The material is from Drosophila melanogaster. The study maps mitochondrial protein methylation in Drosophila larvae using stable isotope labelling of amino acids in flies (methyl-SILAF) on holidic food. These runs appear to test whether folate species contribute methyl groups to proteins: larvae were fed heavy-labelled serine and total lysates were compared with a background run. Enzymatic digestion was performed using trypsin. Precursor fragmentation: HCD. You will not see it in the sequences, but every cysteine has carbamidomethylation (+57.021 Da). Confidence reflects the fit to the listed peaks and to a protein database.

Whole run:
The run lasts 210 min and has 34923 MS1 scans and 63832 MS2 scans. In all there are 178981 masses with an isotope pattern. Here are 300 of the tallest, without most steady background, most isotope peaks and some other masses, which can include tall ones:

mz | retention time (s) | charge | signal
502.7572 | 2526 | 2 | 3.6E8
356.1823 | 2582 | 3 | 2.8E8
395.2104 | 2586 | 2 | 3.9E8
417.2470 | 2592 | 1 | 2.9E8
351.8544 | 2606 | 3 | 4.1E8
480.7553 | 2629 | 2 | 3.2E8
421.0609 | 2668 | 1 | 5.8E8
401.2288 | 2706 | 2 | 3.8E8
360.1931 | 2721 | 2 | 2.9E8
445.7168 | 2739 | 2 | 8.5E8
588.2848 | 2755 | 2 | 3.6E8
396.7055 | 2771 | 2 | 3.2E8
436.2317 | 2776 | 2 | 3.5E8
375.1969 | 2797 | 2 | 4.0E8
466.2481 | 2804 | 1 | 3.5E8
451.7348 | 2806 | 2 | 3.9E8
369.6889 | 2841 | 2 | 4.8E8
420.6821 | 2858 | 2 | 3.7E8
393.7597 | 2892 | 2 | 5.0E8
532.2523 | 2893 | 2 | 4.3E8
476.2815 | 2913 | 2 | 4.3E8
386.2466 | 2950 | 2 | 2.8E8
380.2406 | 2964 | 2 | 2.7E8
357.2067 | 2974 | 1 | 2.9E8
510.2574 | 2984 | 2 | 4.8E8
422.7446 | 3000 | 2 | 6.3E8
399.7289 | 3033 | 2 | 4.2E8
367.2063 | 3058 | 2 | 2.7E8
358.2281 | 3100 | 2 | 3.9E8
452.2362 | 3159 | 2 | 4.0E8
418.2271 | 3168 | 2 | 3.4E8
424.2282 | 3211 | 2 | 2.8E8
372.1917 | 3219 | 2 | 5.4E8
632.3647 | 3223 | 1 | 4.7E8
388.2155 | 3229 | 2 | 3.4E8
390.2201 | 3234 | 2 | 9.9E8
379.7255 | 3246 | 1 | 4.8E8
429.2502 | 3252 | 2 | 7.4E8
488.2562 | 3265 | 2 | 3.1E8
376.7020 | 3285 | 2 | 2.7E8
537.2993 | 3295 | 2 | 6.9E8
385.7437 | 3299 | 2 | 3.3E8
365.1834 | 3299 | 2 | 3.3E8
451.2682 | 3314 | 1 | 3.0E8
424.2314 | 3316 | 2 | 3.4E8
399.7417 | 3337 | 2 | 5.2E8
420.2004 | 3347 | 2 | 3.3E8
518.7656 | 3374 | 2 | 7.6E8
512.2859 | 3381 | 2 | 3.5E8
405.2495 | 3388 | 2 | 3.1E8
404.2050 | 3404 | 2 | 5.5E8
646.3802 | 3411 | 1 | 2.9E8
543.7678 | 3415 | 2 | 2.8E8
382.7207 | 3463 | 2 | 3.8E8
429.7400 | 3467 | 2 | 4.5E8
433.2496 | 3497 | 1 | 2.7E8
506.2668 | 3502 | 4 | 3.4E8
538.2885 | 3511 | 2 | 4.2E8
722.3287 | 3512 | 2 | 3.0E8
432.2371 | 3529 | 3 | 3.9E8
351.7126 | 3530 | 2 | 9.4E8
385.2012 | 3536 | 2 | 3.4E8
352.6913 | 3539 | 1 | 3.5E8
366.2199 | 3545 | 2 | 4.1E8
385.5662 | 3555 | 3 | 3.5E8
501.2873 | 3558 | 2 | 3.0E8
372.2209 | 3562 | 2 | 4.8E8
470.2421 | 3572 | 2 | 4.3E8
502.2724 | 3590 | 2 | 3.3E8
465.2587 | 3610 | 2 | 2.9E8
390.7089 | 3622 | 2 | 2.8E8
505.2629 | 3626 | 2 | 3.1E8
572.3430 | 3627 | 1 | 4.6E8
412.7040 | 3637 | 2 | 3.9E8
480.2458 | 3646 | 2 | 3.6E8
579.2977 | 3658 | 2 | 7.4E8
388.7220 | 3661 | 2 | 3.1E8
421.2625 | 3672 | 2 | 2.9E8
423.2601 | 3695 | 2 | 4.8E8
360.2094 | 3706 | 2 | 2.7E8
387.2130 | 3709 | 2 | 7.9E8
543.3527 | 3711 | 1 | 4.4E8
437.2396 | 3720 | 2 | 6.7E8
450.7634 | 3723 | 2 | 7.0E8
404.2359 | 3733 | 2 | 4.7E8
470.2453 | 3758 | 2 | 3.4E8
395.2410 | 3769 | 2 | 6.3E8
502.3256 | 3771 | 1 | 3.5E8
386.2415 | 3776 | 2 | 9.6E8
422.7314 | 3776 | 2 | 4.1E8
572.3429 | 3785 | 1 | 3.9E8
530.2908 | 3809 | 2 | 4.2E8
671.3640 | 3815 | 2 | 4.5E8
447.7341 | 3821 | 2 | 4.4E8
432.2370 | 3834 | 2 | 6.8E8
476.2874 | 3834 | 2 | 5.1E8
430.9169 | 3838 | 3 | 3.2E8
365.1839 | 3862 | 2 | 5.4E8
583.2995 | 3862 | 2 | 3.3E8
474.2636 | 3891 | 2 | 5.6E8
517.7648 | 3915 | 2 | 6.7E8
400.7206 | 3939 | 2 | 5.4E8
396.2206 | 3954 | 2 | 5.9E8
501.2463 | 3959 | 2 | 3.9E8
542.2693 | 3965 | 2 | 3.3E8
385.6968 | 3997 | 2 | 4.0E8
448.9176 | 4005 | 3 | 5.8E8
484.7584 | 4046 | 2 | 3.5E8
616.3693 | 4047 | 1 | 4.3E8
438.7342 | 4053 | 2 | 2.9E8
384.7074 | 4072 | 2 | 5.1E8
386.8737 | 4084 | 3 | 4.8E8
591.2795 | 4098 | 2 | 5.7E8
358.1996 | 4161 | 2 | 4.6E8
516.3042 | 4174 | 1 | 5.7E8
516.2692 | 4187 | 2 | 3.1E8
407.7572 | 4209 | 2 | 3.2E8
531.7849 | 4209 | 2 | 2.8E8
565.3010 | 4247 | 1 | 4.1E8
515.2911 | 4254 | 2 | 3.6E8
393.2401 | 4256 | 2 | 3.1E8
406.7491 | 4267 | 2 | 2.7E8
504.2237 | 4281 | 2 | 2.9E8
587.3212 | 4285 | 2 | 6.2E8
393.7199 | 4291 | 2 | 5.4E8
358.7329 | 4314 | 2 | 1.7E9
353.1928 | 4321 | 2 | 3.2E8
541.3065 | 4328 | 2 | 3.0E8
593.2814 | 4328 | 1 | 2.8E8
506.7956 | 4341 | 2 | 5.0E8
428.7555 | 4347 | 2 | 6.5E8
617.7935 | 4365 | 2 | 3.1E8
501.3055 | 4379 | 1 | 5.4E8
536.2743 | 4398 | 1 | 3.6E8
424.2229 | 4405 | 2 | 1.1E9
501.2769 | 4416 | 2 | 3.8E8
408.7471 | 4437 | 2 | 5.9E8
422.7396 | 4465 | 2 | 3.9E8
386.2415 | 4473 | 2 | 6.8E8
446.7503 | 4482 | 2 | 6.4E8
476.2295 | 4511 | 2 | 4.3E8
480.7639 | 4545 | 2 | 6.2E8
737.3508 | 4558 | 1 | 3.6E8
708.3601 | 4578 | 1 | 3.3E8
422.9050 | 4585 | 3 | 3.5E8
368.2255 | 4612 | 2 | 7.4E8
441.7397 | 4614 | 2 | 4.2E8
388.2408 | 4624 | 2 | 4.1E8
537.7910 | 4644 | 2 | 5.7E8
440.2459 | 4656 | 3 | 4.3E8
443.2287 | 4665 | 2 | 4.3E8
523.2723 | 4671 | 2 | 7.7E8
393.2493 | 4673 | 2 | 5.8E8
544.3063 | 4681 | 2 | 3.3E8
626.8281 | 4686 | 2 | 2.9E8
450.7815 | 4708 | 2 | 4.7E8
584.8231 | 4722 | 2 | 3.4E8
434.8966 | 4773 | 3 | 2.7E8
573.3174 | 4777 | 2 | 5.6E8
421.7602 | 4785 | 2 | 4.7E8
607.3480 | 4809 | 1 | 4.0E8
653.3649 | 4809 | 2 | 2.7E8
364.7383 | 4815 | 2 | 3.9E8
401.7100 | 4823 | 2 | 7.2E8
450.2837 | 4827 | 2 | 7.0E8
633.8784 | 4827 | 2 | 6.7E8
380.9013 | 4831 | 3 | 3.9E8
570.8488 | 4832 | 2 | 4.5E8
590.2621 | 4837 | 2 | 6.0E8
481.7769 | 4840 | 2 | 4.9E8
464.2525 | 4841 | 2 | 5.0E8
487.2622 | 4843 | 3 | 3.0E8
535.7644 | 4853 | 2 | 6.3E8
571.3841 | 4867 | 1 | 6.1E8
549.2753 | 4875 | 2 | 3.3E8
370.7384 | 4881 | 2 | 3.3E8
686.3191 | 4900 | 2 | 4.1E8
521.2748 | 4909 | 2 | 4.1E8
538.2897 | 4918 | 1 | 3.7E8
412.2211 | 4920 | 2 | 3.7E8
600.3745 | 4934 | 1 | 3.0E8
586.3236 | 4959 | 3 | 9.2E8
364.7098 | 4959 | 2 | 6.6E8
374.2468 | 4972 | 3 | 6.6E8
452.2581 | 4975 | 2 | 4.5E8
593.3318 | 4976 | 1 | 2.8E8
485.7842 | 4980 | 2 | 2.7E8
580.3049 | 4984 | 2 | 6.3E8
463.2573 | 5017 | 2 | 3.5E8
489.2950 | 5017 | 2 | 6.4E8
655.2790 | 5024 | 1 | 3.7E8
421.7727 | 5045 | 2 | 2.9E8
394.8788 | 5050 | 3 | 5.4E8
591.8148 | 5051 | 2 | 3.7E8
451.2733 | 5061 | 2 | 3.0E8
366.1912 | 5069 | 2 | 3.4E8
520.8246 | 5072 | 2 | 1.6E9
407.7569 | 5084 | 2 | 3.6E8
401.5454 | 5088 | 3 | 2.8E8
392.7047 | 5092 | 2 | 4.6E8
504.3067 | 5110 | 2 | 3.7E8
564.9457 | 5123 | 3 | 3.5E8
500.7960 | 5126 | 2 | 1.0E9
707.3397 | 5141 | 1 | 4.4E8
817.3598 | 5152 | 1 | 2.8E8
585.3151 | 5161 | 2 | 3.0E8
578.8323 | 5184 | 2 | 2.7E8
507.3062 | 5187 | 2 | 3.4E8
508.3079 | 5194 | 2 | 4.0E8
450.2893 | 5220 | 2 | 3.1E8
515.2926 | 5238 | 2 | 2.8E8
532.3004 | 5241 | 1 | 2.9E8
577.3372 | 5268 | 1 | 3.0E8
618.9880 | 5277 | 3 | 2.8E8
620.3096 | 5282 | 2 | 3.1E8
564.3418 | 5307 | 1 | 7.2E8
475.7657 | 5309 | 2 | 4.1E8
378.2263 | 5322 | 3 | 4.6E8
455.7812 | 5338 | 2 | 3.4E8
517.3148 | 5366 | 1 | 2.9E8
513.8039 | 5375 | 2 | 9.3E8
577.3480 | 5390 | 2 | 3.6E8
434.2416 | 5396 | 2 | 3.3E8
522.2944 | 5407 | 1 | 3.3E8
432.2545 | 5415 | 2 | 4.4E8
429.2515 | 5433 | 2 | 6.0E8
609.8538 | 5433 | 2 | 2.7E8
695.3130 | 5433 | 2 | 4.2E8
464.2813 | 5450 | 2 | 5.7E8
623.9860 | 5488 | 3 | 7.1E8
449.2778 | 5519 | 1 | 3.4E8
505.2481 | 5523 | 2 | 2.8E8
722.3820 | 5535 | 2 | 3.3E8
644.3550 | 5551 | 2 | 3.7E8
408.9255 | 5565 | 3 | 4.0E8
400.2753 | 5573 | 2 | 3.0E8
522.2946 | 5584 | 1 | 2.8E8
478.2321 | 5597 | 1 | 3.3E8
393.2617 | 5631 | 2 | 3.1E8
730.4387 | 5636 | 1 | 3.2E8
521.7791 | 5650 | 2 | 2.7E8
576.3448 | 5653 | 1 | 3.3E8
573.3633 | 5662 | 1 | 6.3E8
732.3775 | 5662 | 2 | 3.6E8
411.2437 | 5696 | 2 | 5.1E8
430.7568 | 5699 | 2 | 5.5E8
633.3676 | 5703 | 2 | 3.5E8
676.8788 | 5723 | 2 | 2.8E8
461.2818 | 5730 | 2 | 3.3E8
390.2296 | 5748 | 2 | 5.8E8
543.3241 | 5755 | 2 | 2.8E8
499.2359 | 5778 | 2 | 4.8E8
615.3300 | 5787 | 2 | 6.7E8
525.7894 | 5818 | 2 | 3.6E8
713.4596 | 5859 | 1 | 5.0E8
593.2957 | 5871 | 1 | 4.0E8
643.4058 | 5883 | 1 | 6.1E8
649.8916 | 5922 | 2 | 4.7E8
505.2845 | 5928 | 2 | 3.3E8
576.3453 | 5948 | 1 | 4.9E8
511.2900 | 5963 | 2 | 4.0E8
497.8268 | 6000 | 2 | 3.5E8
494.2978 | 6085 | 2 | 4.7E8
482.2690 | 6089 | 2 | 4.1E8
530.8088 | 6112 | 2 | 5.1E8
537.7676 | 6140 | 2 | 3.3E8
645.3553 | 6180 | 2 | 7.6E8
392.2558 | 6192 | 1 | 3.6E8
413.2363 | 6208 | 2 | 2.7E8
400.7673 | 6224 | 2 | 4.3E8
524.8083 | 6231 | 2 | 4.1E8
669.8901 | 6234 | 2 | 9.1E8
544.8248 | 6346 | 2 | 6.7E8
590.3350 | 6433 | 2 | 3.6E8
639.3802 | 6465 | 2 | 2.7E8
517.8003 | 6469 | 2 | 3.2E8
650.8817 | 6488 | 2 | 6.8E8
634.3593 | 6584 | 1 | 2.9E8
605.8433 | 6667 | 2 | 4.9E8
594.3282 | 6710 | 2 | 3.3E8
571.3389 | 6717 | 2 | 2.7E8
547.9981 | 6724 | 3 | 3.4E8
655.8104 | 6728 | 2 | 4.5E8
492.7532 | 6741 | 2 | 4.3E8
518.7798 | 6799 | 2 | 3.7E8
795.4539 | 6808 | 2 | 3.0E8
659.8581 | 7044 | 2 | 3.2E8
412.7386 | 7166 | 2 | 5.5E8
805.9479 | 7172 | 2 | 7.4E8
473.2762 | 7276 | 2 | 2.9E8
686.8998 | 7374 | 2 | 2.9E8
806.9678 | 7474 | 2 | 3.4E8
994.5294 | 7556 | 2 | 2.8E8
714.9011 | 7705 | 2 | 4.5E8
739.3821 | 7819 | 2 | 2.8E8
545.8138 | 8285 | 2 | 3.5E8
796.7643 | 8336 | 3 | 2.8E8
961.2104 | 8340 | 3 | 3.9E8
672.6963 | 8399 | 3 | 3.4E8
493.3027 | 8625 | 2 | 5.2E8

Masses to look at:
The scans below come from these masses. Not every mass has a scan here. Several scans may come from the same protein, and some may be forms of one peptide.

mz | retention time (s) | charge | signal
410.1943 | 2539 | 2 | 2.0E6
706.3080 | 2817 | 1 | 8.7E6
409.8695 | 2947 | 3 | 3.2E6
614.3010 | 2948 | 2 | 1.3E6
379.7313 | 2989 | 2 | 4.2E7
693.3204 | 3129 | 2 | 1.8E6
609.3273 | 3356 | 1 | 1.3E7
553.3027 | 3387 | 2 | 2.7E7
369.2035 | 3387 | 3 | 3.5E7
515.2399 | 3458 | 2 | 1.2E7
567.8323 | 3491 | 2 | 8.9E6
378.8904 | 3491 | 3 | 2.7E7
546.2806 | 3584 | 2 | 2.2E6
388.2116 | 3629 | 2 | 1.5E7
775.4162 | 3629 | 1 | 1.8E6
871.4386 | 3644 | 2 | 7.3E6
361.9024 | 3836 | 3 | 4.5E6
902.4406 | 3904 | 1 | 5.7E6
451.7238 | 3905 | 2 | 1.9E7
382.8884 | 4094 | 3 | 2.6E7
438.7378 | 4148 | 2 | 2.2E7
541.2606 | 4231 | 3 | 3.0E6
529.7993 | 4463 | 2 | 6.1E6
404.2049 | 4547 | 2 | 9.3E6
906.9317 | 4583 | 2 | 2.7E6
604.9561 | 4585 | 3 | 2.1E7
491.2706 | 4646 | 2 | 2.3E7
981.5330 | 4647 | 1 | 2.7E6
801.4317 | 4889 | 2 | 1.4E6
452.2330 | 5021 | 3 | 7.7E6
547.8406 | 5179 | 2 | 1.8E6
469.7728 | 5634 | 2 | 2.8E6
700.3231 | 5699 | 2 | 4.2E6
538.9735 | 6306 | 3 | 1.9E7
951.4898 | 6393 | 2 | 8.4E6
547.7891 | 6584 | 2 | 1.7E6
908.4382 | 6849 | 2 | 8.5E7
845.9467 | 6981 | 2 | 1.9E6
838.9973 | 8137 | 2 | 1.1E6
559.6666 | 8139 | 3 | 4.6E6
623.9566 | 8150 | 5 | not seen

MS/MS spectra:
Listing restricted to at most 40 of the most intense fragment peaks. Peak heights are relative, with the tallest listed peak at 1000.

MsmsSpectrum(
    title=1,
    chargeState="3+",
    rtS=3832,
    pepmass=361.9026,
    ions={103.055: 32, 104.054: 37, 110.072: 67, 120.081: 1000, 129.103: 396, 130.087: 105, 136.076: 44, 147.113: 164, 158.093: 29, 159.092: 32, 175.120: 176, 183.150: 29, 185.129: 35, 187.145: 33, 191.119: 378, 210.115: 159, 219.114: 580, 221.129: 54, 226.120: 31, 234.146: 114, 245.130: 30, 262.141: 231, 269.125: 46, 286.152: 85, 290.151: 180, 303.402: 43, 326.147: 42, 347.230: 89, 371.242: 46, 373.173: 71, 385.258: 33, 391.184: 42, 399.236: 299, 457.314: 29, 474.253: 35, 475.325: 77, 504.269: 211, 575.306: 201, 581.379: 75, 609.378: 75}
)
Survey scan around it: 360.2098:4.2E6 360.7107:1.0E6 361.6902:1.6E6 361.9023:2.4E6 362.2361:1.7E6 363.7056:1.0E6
Best match: ERIPIKLSK - secure
Peak annotations: 147.113 y1, 234.146 y2, 347.230 y3, 475.325 y4, 286.152 b2, 399.236 b3, 609.378 b5, 129.103 y1-H2O, 130.087 y1-NH3, 457.314 y4-H2O, 269.125 b2-NH3, 191.119 b3-H2O++, 371.242 a3, 581.379 a5

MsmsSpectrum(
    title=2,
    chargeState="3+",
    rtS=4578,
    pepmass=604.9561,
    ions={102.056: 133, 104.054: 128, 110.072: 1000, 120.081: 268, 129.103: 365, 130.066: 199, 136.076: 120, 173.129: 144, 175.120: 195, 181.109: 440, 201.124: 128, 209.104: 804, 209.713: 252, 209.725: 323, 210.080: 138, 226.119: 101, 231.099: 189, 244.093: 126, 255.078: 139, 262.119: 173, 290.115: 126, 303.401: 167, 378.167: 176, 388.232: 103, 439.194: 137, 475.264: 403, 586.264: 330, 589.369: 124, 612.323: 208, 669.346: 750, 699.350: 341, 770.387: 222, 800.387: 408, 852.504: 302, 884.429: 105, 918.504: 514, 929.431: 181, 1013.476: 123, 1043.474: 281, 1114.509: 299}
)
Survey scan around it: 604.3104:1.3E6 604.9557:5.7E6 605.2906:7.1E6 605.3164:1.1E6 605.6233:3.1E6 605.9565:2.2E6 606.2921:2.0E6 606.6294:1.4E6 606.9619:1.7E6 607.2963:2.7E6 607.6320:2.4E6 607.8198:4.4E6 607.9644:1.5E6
Best match: HATEFLANEMGHSVNR - secure
Peak annotations: 175.120 y1, 388.232 y3, 475.264 y4, 612.323 y5, 669.346 y6, 800.387 y7, 929.431 y8, 1043.474 y9, 1114.509 y10, 209.104 b2, 439.194 b4, 586.264 b5, 699.350 b6, 770.387 b7, 884.429 b8, 1013.476 b9, 181.109 a2, 231.099 int(TE), 244.093 int(NE), 378.167 int(TEF), 102.056 imm E, 104.054 imm M, 110.072 imm H, 120.081 imm F

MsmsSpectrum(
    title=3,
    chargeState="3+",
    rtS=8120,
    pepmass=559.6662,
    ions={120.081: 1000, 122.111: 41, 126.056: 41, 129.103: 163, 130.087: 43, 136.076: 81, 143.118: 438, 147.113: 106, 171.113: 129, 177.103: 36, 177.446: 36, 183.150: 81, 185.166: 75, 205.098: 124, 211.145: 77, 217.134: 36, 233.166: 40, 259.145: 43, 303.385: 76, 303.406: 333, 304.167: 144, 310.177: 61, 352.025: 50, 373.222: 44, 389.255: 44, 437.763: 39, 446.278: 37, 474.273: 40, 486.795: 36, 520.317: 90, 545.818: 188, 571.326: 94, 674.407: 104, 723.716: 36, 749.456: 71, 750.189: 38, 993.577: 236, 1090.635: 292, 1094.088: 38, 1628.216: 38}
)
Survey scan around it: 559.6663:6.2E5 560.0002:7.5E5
Best match: GLFGVLPPFTKPLYK - secure
Peak annotations: 147.113 y1, 310.177 y2, 520.317 y4, 749.456 y6, 993.577 y8, 1090.635 y9, 545.818 y9++, 171.113 b2, 474.273 b5, 129.103 y1-H2O, 130.087 y1-NH3, 143.118 a2, 446.278 a5, 177.103 int(FG-CO), 183.150 int(LP-CO), 205.098 int(FG), 211.145 int(LP), 304.167 int(FGV), 571.326 int(PPFTK), 120.081 imm F, 136.076 imm Y

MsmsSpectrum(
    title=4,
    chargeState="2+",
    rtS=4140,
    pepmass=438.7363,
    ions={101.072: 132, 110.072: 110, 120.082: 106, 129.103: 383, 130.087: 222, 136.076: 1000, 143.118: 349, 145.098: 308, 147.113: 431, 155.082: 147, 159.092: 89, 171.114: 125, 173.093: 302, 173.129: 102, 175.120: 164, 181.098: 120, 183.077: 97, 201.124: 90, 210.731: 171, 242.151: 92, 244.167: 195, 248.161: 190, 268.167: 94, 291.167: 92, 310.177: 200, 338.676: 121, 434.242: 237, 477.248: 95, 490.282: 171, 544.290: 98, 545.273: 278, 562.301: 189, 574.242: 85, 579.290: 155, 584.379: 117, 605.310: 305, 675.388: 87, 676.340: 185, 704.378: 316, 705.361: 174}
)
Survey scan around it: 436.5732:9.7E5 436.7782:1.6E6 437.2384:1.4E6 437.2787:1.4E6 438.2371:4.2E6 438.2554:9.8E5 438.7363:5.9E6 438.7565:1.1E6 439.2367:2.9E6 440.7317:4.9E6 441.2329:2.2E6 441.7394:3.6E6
Best match: TAVDMIAR - secure
Peak annotations: 175.120 y1, 490.282 y4, 605.310 y5, 704.378 y6, 173.093 b2, 155.082 b2-H2O, 145.098 a2, 244.167 a3

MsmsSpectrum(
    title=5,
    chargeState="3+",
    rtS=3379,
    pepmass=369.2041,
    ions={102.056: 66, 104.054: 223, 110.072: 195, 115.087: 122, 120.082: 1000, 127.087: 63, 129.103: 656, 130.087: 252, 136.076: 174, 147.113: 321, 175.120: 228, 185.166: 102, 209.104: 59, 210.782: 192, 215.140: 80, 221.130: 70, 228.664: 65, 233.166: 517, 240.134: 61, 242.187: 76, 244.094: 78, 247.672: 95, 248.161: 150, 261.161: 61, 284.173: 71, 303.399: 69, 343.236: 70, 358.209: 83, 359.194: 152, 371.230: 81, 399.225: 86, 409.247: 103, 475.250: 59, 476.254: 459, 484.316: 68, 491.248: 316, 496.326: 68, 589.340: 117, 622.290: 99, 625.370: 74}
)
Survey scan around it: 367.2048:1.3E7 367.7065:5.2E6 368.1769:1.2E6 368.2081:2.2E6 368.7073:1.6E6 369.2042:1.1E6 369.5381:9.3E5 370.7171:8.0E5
Best match: LKELMDQTK - secure
Peak annotations: 147.113 y1, 248.161 y2, 491.248 y4, 622.290 y5, 242.187 b2, 371.230 b3, 484.316 b4, 129.103 y1-H2O, 130.087 y1-NH3, 358.209 y3-H2O, 359.194 y3-NH3, 343.236 a3, 102.056 imm E, 104.054 imm M

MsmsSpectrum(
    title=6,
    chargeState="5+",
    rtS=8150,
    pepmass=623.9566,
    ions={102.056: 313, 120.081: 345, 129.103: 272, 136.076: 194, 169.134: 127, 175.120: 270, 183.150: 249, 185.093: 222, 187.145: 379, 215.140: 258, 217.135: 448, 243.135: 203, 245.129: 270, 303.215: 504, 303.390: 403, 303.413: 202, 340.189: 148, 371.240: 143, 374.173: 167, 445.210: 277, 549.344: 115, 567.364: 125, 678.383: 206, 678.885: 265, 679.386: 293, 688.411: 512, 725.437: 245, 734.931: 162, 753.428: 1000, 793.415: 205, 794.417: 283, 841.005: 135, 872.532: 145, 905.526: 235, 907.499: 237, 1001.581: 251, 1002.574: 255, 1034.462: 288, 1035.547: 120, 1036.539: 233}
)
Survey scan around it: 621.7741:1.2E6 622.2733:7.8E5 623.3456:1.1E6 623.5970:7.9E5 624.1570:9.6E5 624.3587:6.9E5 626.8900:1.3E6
Best match: TIRPVGEPGANTLELVEDLKLEVTPIRR - probable
Peak annotations: 175.120 y1, 734.931 y12++, 841.005 y14++, 905.526 y15++, 215.140 b2, 371.240 b3, 567.364 b5, 753.428 b7, 907.499 b9, 187.145 a2, 725.437 a7, 102.056 imm E

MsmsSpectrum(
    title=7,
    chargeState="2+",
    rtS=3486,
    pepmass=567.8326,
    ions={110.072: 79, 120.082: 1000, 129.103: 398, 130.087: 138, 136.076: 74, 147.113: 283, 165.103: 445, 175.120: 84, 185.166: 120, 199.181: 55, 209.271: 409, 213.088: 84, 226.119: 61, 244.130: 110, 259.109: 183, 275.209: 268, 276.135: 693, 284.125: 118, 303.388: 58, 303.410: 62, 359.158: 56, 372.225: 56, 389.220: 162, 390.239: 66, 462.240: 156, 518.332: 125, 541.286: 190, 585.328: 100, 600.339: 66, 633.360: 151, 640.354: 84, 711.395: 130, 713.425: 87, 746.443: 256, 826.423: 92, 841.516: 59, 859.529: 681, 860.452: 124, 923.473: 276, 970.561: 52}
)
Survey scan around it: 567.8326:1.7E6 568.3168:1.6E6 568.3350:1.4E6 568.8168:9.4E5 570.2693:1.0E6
Best match: FQLIDKDKK - secure
Peak annotations: 147.113 y1, 275.209 y2, 390.239 y3, 518.332 y4, 633.360 y5, 746.443 y6, 859.529 y7, 276.135 b2, 389.220 b3, 860.452 b7, 129.103 y1-H2O, 130.087 y1-NH3, 372.225 y3-H2O, 841.516 y7-H2O, 970.561 y8-NH3, 259.109 b2-NH3, 244.130 int(DK), 359.158 int(DKD), 120.082 imm F
Probably mixed in: VLPDAVGAHTR, 2+, precursor 568.32. Ions: 175.120 y1, 541.286 y5, 640.354 y6, 711.395 y7, 826.423 y8, 923.473 y9

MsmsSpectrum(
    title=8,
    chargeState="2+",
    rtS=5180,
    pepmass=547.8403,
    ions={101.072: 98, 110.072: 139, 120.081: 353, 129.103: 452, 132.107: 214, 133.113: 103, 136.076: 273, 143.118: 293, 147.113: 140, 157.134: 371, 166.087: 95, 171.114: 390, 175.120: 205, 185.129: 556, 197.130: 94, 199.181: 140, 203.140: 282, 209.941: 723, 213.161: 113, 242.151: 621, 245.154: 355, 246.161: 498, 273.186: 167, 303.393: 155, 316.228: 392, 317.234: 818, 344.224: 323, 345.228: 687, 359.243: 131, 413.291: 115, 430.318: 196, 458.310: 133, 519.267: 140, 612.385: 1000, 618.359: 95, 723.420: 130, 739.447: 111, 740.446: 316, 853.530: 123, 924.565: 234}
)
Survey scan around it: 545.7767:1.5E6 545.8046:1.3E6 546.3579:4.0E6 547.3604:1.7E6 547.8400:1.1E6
Best match: AVALQPIINR - secure
Peak annotations: 175.120 y1, 612.385 y5, 740.446 y6, 853.530 y7, 924.565 y8, 171.114 b2, 242.151 b3, 723.420 y6-NH3, 143.118 a2, 101.072 imm Q

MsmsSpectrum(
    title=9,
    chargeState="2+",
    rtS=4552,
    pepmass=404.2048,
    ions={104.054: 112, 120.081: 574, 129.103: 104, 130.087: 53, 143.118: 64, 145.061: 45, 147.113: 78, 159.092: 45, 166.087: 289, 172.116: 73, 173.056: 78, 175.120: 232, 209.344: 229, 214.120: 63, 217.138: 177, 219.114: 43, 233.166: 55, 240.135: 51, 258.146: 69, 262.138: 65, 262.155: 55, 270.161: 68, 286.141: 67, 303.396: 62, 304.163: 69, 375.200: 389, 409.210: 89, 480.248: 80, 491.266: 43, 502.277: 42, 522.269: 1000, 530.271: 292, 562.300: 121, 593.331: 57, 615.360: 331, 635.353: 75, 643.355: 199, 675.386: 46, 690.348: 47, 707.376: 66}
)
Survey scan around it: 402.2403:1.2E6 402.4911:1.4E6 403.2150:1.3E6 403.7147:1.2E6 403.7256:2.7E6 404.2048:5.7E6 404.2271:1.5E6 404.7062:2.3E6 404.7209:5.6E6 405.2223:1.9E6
Best match: DGLFAER - secure
Peak annotations: 175.120 y1, 304.163 y2, 375.200 y3, 522.269 y4, 635.353 y5, 173.056 b2, 286.141 b3, 145.061 a2, 258.146 a3, 219.114 int(FA), 120.081 imm F

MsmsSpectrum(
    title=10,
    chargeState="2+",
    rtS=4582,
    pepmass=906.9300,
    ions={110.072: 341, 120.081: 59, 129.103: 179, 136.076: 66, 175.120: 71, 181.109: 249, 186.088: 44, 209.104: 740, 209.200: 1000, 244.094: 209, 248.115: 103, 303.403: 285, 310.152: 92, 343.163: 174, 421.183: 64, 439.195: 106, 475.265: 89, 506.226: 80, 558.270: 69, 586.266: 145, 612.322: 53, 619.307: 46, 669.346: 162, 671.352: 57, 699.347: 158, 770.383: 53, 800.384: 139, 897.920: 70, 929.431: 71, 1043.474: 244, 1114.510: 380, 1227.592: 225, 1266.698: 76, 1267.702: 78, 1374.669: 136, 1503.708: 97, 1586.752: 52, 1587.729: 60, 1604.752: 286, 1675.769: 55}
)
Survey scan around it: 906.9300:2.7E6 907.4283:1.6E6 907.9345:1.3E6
The same neutral mass as scan 2, in a different charge state and at about the same time. Recurring here: scan 2's y1, y4, y5, y6, y7, y8, y9 and y10.
Best match: HATEFLANEMGHSVNR - secure
Peak annotations: 175.120 y1, 475.265 y4, 612.322 y5, 669.346 y6, 800.384 y7, 929.431 y8, 1043.474 y9, 1114.510 y10, 1227.592 y11, 1374.669 y12, 1503.708 y13, 1604.752 y14, 209.104 b2, 310.152 b3, 439.195 b4, 586.266 b5, 699.347 b6, 770.383 b7, 1586.752 y14-H2O, 1587.729 y14-NH3, 421.183 b4-H2O, 181.109 a2, 558.270 a5, 671.352 a6, 897.920 parent-H2O++, 186.088 int(AN), 244.094 int(NE), 110.072 imm H, 120.081 imm F

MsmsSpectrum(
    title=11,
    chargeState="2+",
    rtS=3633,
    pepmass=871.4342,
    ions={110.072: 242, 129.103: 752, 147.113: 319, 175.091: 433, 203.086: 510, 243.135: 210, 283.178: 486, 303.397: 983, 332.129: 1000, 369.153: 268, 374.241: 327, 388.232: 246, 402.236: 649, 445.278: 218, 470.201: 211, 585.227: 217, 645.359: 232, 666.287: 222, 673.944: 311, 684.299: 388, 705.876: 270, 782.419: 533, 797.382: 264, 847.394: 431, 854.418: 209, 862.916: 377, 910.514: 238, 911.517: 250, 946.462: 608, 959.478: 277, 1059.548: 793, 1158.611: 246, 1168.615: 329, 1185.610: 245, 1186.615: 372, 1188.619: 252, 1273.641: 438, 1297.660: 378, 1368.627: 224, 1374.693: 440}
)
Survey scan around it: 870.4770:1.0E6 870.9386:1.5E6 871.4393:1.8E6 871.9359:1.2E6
Best match: MAELEEQ(deam)KHEAANLK - probable
Peak annotations: 147.113 y1, 374.241 y3, 445.278 y4, 645.359 y6, 782.419 y7, 910.514 y8, 203.086 b2, 332.129 b3, 1368.627 b12, 129.103 y1-H2O, 175.091 a2, 862.916 parent-NH3++, 110.072 imm H, 911.517 y8 iso1

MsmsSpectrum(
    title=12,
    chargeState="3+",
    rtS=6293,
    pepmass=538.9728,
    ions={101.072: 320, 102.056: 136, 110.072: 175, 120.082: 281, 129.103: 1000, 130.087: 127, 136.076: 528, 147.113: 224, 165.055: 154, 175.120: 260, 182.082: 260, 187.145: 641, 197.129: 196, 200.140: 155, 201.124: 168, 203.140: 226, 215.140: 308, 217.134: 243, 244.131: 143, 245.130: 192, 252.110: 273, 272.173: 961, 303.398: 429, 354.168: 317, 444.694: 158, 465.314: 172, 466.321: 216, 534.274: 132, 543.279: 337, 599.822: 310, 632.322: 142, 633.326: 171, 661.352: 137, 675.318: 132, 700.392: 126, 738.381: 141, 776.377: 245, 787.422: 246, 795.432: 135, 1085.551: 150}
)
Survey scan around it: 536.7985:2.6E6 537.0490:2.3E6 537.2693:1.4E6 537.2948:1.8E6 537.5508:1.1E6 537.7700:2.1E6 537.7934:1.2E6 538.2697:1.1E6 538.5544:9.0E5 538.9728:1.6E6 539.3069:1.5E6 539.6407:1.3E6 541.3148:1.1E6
Best match: NHIVHVSPSNLITIA - probable
Peak annotations: 203.140 y2, 252.110 b2, 700.392 b6, 787.422 b7, 1085.551 b10, 543.279 b10++, 599.822 b11++, 534.274 b10-H2O++, 110.072 imm H

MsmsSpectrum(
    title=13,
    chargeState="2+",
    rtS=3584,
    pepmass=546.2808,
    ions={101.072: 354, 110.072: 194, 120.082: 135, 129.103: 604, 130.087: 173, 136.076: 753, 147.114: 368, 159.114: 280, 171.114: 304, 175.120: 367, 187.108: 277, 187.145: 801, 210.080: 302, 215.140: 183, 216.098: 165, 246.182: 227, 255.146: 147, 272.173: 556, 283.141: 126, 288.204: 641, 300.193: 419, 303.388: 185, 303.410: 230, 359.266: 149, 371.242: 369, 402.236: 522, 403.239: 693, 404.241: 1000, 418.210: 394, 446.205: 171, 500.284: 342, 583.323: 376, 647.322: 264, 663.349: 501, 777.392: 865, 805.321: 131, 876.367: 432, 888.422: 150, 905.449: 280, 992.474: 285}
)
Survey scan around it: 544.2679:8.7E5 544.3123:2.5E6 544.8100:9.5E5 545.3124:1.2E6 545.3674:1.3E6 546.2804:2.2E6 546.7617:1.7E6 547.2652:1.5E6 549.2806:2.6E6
Best match: VSQNYEVPR - secure
Peak annotations: 175.120 y1, 272.173 y2, 371.242 y3, 500.284 y4, 663.349 y5, 777.392 y6, 905.449 y7, 992.474 y8, 187.108 b2, 255.146 y2-NH3, 888.422 y7-NH3, 159.114 a2, 101.072 imm Q, 136.076 imm Y

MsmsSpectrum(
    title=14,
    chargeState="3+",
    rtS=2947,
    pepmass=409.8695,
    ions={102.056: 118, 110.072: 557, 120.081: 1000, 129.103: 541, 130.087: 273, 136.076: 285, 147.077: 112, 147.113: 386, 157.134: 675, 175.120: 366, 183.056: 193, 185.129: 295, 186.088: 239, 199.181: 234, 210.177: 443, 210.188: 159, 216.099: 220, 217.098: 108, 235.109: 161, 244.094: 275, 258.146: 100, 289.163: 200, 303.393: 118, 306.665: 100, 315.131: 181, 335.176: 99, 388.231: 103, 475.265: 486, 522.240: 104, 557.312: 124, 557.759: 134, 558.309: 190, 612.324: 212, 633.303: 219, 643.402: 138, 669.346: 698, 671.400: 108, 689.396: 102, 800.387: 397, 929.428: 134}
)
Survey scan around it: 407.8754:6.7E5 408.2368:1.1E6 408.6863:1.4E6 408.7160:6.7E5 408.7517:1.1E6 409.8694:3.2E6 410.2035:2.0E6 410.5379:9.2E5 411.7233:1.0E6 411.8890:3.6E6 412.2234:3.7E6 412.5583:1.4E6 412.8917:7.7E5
Compared with scan 10, the neutral mass is about 585.26 Da lighter. Shared peaks include that scan's y1, y4, y5, y6, y7 and y8. Shifted by that mass: scan 10's b7 to 185.129 (b2 here).
Best match: LANEMGHSVNR - secure
Peak annotations: 175.120 y1, 289.163 y2, 388.231 y3, 475.265 y4, 612.324 y5, 306.665 y5++, 669.346 y6, 335.176 y6++, 800.387 y7, 929.428 y8, 522.240 y9++, 557.759 y10++, 185.129 b2, 157.134 a2, 186.088 int(AN), 216.099 int(NE-CO), 244.094 int(NE), 315.131 int(ANE), 102.056 imm E, 110.072 imm H

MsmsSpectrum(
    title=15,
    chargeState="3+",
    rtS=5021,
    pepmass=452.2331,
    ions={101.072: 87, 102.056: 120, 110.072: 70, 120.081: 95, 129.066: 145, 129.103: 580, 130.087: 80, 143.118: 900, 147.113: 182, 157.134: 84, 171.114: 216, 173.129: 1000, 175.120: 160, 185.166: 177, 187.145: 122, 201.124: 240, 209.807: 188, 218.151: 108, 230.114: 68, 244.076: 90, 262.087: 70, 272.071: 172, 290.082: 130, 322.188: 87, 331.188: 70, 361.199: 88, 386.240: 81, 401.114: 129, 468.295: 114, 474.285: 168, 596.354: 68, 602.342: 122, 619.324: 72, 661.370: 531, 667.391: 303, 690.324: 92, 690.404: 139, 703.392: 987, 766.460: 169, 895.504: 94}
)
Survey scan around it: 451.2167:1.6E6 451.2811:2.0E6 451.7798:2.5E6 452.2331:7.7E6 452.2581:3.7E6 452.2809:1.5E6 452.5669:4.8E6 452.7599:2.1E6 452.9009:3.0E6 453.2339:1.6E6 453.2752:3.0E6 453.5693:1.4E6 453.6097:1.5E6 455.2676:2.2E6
Best match: GLECEVAQHLAK - secure
Peak annotations: 147.113 y1, 218.151 y2, 468.295 y4, 596.354 y5, 667.391 y6, 766.460 y7, 895.504 y8, 171.114 b2, 129.103 y1-H2O, 130.087 y1-NH3, 201.124 y2-NH3, 143.118 a2, 322.188 int(HLA), 101.072 imm Q, 102.056 imm E, 110.072 imm H

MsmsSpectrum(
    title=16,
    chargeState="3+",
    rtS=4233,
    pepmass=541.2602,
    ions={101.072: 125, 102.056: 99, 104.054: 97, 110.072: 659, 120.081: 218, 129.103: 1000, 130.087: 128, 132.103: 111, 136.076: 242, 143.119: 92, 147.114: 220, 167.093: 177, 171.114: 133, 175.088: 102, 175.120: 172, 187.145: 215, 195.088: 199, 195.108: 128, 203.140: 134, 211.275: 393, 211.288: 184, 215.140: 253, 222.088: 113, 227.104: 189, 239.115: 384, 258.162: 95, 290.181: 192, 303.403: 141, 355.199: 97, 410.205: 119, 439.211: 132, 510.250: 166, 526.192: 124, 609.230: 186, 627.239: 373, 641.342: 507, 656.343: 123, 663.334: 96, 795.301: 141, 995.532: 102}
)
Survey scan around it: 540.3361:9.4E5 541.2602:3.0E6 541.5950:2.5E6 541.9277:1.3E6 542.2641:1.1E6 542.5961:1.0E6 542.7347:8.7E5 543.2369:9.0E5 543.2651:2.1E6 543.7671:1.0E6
Best match: THDDGTPEKPFGHAL - probable
Peak annotations: 132.103 y1, 203.140 y2, 641.342 y6, 995.532 y9, 239.115 b2, 526.192 b5, 627.239 b6, 609.230 b6-H2O, 355.199 int(PEK), 439.211 int(PFGH), 510.250 int(PFGHA), 656.343 int(PEKPFG), 102.056 imm E, 110.072 imm H, 120.081 imm F

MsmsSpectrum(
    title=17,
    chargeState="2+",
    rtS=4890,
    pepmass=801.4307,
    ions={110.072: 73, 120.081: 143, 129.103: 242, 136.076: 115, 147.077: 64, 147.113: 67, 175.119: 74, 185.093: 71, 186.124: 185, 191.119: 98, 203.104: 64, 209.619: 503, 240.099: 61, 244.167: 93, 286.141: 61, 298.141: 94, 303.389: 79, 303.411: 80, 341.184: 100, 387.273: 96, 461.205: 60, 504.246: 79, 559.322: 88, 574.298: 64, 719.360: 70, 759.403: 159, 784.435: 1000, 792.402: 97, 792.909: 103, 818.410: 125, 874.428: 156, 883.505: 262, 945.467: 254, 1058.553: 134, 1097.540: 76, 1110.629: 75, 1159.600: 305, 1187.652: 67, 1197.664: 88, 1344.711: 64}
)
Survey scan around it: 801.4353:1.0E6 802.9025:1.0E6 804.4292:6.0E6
Best match: none found
A peptide near this m/z would explain some peaks: EQGKTLADAEGDVLR, 2+, precursor 801.41. Ions: 175.119 y1, 387.273 y3, 559.322 y5, 759.403 y7, 874.428 y8, 945.467 y9, 1058.553 y10, 1159.600 y11, 1344.711 y13

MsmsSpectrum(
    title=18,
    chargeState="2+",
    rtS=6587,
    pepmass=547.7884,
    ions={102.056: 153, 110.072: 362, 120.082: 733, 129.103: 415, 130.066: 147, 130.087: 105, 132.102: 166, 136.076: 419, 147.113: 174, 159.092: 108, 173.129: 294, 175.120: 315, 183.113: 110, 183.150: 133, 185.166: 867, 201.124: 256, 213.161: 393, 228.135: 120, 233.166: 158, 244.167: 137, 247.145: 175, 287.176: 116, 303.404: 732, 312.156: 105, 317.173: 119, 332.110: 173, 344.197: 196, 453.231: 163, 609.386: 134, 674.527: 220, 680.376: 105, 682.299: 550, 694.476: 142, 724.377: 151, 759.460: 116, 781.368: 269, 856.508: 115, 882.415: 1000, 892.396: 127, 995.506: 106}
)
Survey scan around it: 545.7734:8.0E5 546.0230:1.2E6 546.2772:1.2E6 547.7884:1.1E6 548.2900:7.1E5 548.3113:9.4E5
Best match: VLTVNDFMR - secure
Peak annotations: 175.120 y1, 453.231 y3, 682.299 y5, 781.368 y6, 882.415 y7, 995.506 y8, 213.161 b2, 185.166 a2, 173.129 int(TV-CO), 183.113 int(TV-H2O), 201.124 int(TV), 120.082 imm F

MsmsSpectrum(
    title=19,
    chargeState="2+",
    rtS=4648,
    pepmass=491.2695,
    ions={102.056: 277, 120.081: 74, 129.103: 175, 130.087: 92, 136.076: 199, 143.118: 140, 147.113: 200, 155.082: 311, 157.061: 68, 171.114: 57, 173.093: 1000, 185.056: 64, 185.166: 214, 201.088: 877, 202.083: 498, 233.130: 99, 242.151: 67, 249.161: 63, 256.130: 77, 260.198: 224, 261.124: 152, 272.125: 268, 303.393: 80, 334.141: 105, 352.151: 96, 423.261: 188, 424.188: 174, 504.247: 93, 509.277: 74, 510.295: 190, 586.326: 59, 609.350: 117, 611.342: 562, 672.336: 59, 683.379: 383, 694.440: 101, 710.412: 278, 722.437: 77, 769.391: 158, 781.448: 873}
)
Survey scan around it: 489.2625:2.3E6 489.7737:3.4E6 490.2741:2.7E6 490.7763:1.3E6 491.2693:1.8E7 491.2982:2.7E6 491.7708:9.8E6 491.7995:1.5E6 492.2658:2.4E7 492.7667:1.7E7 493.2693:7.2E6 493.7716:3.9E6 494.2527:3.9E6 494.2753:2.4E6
Best match: AEAVTSYLK - secure
Peak annotations: 147.113 y1, 260.198 y2, 423.261 y3, 510.295 y4, 611.342 y5, 710.412 y6, 781.448 y7, 201.088 b2, 272.125 b3, 129.103 y1-H2O, 130.087 y1-NH3, 173.093 a2, 143.118 int(AV-CO), 171.114 int(AV), 334.141 int(TSY-H2O), 352.151 int(TSY), 102.056 imm E, 136.076 imm Y

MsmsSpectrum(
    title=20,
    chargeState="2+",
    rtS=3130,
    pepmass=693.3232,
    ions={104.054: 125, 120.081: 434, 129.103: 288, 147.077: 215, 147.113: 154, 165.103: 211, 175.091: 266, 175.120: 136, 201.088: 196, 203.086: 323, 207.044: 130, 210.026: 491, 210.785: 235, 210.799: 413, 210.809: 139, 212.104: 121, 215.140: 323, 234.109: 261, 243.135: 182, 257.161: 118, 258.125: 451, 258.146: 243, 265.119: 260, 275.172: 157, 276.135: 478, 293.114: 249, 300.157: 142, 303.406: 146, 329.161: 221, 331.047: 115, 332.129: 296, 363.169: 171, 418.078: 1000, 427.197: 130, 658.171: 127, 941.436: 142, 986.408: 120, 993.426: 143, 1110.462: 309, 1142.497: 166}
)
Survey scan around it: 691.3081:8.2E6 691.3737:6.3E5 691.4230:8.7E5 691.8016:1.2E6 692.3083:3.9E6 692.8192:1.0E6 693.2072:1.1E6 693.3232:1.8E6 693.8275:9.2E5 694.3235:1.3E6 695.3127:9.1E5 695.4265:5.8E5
Best match: MAELEEQKHEAA - uncertain
Peak annotations: 427.197 y4, 941.436 y8, 203.086 b2, 332.129 b3, 175.091 a2, 104.054 imm M

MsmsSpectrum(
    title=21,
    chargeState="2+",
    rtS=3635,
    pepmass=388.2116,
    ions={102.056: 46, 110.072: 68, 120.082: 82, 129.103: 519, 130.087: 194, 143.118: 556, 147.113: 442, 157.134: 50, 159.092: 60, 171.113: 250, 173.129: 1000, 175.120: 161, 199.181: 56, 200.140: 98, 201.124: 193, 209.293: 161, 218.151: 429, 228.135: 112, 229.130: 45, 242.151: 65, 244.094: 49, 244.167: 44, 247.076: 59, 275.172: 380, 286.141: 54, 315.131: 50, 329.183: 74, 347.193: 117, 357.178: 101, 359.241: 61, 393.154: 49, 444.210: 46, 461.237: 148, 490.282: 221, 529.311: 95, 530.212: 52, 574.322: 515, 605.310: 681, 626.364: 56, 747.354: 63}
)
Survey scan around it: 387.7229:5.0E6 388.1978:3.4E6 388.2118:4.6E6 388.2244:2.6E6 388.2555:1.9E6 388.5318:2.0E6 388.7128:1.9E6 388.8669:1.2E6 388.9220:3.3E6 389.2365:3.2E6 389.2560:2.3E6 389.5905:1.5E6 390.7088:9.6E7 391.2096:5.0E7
Against scan 4, the neutral mass is about 101.05 Da lighter. Shared peaks include that scan's y1, y4 and y5.
Best match: AVDMIAR - probable
Peak annotations: 175.120 y1, 359.241 y3, 490.282 y4, 605.310 y5, 171.113 b2, 286.141 b3, 229.130 y2-NH3, 143.118 a2

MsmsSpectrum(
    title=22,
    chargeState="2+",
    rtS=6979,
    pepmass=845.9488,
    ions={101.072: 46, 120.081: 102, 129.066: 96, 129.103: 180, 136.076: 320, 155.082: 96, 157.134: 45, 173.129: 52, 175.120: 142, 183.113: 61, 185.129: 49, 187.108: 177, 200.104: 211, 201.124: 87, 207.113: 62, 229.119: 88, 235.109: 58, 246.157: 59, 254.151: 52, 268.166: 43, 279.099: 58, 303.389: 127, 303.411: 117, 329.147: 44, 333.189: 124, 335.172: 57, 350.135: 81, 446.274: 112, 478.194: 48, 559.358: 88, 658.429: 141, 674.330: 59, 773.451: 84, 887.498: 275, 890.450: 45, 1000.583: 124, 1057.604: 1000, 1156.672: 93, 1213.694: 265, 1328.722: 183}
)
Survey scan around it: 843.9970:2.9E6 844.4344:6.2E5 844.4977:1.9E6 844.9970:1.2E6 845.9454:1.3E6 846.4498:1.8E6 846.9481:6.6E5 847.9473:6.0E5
Best match: GAAYDGVGINDVILSAR - secure
Peak annotations: 175.120 y1, 246.157 y2, 333.189 y3, 446.274 y4, 559.358 y5, 658.429 y6, 773.451 y7, 887.498 y8, 1000.583 y9, 1057.604 y10, 1156.672 y11, 1213.694 y12, 1328.722 y13, 129.066 b2, 200.104 b3, 478.194 b5, 101.072 a2, 173.129 int(LS-CO), 183.113 int(LS-H2O), 201.124 int(LS), 207.113 int(AY-CO), 235.109 int(AY), 279.099 int(YD), 329.147 int(NDV), 350.135 int(AYD), 136.076 imm Y

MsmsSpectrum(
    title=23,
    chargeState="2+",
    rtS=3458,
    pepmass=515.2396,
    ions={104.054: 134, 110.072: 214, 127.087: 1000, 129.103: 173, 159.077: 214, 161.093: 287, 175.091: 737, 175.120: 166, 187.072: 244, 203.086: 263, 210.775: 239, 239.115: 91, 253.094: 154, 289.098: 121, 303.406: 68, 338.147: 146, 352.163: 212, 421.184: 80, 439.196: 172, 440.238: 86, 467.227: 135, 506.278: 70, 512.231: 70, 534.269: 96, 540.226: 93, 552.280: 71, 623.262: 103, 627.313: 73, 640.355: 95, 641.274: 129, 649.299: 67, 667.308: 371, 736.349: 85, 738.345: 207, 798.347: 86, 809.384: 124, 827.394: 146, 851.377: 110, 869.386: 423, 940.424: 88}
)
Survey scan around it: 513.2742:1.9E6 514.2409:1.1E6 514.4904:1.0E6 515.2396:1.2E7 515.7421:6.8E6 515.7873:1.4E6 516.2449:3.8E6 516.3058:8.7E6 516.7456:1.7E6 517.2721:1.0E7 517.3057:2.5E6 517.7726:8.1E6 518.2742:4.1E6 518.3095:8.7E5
Best match: AMAEHTIDAA - secure
Peak annotations: 161.093 y2, 627.313 y6, 827.394 y8, 203.086 b2, 540.226 b5, 641.274 b6, 869.386 b8, 940.424 b9, 738.345 y7-H2O, 809.384 y8-H2O, 623.262 b6-H2O, 736.349 b7-H2O, 851.377 b8-H2O, 175.091 a2, 512.231 a5, 159.077 int(DA-CO), 187.072 int(DA), 239.115 int(HT), 338.147 int(AEH), 439.196 int(AEHT), 467.227 int(HTID), 104.054 imm M, 110.072 imm H

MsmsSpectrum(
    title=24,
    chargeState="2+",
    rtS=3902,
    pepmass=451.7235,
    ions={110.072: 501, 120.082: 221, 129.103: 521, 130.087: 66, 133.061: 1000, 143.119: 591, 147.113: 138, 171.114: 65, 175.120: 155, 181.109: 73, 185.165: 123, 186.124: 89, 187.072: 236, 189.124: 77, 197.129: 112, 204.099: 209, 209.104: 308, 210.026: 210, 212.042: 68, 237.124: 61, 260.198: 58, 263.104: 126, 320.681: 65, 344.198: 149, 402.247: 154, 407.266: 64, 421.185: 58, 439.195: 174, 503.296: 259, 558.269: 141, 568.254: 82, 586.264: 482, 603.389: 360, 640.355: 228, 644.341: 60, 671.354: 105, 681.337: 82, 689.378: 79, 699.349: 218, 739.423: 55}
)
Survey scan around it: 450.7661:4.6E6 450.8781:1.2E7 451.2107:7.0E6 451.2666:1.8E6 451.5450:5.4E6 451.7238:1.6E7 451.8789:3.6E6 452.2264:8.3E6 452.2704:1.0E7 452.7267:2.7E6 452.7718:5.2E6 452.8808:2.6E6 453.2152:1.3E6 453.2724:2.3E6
Against scan 10, this peptide measures about 910.41 Da lighter. The peaks in common include scan 10's b2, b4, b5 and b6. Shifted by that mass: that scan's y9 to 133.061 (y1 here), y10 to 204.099 (y2 here).
Best match: HATEFLAN - secure
Peak annotations: 133.061 y1, 204.099 y2, 209.104 b2, 439.195 b4, 586.264 b5, 699.349 b6, 187.072 y2-NH3, 421.185 b4-H2O, 568.254 b5-H2O, 681.337 b6-H2O, 181.109 a2, 558.269 a5, 671.354 a6, 110.072 imm H, 120.082 imm F

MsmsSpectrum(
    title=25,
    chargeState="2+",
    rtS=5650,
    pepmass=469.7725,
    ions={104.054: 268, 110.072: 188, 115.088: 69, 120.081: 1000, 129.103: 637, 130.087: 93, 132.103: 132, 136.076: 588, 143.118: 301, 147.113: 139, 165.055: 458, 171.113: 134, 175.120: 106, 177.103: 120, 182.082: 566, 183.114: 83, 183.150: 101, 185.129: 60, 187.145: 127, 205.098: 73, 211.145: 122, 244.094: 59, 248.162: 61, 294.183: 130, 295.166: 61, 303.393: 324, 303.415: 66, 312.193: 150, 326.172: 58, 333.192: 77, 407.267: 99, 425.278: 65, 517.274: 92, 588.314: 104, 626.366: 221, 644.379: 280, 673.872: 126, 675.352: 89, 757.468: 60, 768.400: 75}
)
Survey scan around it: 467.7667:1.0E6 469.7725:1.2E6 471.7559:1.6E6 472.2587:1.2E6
Best match: FGKPLTIY - probable
Peak annotations: 182.082 y1, 295.166 y2, 205.098 b2, 333.192 b3, 644.379 b6, 757.468 b7, 626.366 b6-H2O, 177.103 a2, 183.150 int(PL-CO), 211.145 int(PL), 294.183 int(PLT-H2O), 312.193 int(PLT), 425.278 int(PLTI), 120.081 imm F, 136.076 imm Y

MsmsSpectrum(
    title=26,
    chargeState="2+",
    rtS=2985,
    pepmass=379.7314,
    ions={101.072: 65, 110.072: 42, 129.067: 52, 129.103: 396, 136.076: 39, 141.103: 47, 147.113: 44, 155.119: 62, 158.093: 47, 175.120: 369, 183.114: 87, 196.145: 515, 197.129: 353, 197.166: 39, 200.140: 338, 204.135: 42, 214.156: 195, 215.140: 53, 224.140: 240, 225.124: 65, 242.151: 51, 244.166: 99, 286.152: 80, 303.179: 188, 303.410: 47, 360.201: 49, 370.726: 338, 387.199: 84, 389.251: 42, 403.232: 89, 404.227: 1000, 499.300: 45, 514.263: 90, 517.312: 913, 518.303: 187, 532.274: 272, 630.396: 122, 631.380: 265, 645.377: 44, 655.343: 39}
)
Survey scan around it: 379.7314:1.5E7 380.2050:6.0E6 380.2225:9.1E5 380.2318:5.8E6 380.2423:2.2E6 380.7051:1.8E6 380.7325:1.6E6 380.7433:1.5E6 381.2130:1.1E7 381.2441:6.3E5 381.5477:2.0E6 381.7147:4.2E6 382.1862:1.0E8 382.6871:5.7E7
Best match: AGILTQR - uncertain; alternatively LGALTQR - outside chance
More than one peptide fits the precursor and some of the fragments.
Peak annotations (best match): 175.120 y1, 303.179 y2, 404.227 y3, 517.312 y4, 630.396 y5, 129.067 b2, 242.151 b3, 158.093 y1-NH3, 286.152 y2-NH3, 387.199 y3-NH3, 499.300 y4-H2O, 224.140 b3-H2O, 101.072 a2, 214.156 a3, 370.726 parent-H2O++, 197.129 int(LT-H2O), 215.140 int(LT)

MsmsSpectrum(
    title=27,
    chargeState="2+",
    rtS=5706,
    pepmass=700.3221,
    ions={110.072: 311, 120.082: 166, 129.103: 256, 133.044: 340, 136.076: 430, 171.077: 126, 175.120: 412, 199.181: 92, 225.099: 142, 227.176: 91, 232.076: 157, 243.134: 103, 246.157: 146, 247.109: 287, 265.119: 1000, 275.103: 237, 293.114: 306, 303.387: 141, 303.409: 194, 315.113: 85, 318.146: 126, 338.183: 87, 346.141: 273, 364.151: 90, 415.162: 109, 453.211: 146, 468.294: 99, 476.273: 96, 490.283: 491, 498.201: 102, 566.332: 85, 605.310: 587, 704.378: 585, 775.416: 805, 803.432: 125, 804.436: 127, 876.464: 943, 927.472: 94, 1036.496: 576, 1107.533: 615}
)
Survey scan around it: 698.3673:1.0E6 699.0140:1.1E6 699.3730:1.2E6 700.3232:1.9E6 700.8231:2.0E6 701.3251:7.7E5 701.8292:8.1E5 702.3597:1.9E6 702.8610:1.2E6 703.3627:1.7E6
Against scan 4, this peptide measures about 523.17 Da heavier. The peaks in common include that scan's y1, y4, y5 and y6.
Best match: EYACTAVDMIAR - secure
Peak annotations: 175.120 y1, 246.157 y2, 490.283 y4, 605.310 y5, 704.378 y6, 775.416 y7, 876.464 y8, 1036.496 y9, 1107.533 y10, 293.114 b2, 364.151 b3, 275.103 b2-H2O, 346.141 b3-H2O, 265.119 a2, 232.076 int(AC), 133.044 imm C(cam), 136.076 imm Y

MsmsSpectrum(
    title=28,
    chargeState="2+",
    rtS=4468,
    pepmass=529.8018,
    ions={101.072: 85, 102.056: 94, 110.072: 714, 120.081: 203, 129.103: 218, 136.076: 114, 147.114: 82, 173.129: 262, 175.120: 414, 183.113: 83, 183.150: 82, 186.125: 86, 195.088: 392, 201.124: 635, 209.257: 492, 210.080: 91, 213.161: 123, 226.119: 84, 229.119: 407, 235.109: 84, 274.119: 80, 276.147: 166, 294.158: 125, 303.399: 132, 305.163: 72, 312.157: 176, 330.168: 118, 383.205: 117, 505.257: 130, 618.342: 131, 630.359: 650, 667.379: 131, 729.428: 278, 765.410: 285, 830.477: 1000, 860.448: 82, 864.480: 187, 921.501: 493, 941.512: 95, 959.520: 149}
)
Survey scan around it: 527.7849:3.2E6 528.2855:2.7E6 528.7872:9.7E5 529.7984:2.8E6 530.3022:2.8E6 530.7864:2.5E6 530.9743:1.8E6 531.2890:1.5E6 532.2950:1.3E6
Best match: VETVVNIER - probable
Peak annotations: 175.120 y1, 630.359 y5, 729.428 y6, 830.477 y7, 959.520 y8, 229.119 b2, 330.168 b3, 941.512 y8-H2O, 312.157 b3-H2O, 201.124 a2, 102.056 imm E

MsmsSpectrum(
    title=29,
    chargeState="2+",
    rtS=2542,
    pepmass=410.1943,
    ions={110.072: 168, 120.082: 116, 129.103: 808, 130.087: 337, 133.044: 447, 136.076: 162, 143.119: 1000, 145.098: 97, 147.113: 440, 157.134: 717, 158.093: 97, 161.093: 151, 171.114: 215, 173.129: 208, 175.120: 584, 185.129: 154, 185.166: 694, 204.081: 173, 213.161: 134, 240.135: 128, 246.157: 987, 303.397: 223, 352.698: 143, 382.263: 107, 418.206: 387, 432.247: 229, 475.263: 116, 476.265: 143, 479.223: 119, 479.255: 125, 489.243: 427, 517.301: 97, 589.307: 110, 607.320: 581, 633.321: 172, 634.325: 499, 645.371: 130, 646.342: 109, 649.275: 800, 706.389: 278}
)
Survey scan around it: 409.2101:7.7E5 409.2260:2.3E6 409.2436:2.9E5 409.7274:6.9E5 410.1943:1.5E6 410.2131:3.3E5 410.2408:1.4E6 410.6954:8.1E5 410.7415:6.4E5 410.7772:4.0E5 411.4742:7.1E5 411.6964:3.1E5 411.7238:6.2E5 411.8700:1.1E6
Best match: GICAGDAR - secure
Peak annotations: 175.120 y1, 246.157 y2, 418.206 y4, 489.243 y5, 649.275 y6, 171.114 b2, 158.093 y1-NH3, 143.119 a2, 133.044 imm C(cam)

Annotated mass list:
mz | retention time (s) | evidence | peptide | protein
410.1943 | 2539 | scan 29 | GICAGDAR | Ppox
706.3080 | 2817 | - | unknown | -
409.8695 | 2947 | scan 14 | LANEMGHSVNR | Gpo1
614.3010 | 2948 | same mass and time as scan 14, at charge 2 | LANEMGHSVNR | Gpo1
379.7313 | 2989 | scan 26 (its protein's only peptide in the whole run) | AGILTQR (uncertain) | cpx, if the peptide is right (rests on one peptide)
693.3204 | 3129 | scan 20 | MAELEEQKHEAA (uncertain) | Gpo1, if the peptide is right
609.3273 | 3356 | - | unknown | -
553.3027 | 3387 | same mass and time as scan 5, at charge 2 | LKELMDQTK | IP15859p (Q29QY7)
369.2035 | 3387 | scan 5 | LKELMDQTK | IP15859p (Q29QY7)
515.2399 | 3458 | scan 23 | AMAEHTIDAA | Gpo1
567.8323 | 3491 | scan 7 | FQLIDKDKK | Gpo1
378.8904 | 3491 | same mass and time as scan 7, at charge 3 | FQLIDKDKK | Gpo1
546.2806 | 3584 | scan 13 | VSQNYEVPR | IP15859p (Q29QY7)
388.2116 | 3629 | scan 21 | AVDMIAR | Gpo1
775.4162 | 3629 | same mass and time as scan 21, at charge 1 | AVDMIAR | Gpo1
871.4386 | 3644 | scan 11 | MAELEEQ(deam)KHEAANLK | Gpo1
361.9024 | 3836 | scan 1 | ERIPIKLSK | Gpo1
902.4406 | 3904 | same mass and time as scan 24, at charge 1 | HATEFLAN | Gpo1
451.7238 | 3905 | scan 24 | HATEFLAN | Gpo1
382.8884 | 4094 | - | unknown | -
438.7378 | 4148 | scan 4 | TAVDMIAR | Gpo1
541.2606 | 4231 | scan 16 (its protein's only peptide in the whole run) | THDDGTPEKPFGHAL | RpL27 (rests on one peptide)
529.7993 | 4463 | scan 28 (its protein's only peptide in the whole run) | VETVVNIER | RE01453p (Q9VZ71) (rests on one peptide)
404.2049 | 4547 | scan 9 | DGLFAER | Ppox
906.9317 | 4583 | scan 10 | HATEFLANEMGHSVNR | Gpo1
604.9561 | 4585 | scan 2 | HATEFLANEMGHSVNR | Gpo1
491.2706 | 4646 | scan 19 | AEAVTSYLK | Gpo1
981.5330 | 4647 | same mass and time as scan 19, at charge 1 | AEAVTSYLK | Gpo1
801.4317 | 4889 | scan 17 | unknown | -
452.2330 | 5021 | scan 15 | GLECEVAQHLAK | Gpo1
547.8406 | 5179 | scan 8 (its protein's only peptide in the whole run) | AVALQPIINR | Gss2 (rests on one peptide)
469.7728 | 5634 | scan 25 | FGKPLTIY | Ppox
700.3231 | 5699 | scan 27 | EYACTAVDMIAR | Gpo1
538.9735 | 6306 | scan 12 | NHIVHVSPSNLITIA | Gpo1
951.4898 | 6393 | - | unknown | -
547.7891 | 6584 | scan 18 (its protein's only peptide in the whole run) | VLTVNDFMR | beta-Man (rests on one peptide)
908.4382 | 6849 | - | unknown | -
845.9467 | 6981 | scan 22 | GAAYDGVGINDVILSAR | Ppox
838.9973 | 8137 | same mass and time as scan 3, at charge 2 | GLFGVLPPFTKPLYK | Ppox
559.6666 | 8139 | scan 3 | GLFGVLPPFTKPLYK | Ppox
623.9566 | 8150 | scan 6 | TIRPVGEPGANTLELVEDLKLEVTPIRR | Ppox

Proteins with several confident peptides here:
- Scans 1, 2, 4, 7, 10, 11, 12, 14, 15, 19, 21, 23, 24 and 27: 13 peptides of Glycerol-3-phosphate dehydrogenase (Gpo1, Q7K569). These scans cover residues 412-426, 435-444, 455-463, 483-494, 538-549, 589-604, 608-616, 626-634 and 699-713 of its 724 residues. Scan 20 may belong here too.
- Scans 3, 6, 9, 22, 25 and 29: 6 peptides of Protoporphyrinogen oxidase (Ppox, Q9VC52). These scans cover residues 23-30, 58-85, 110-124, 167-174, 214-220 and 450-466 of its 475 residues.
- Scans 5 and 13: 2 peptides of IP15859p (Dmel\CG33170, Q29QY7). These scans cover residues 18-26 and 41-49 of its 71 residues.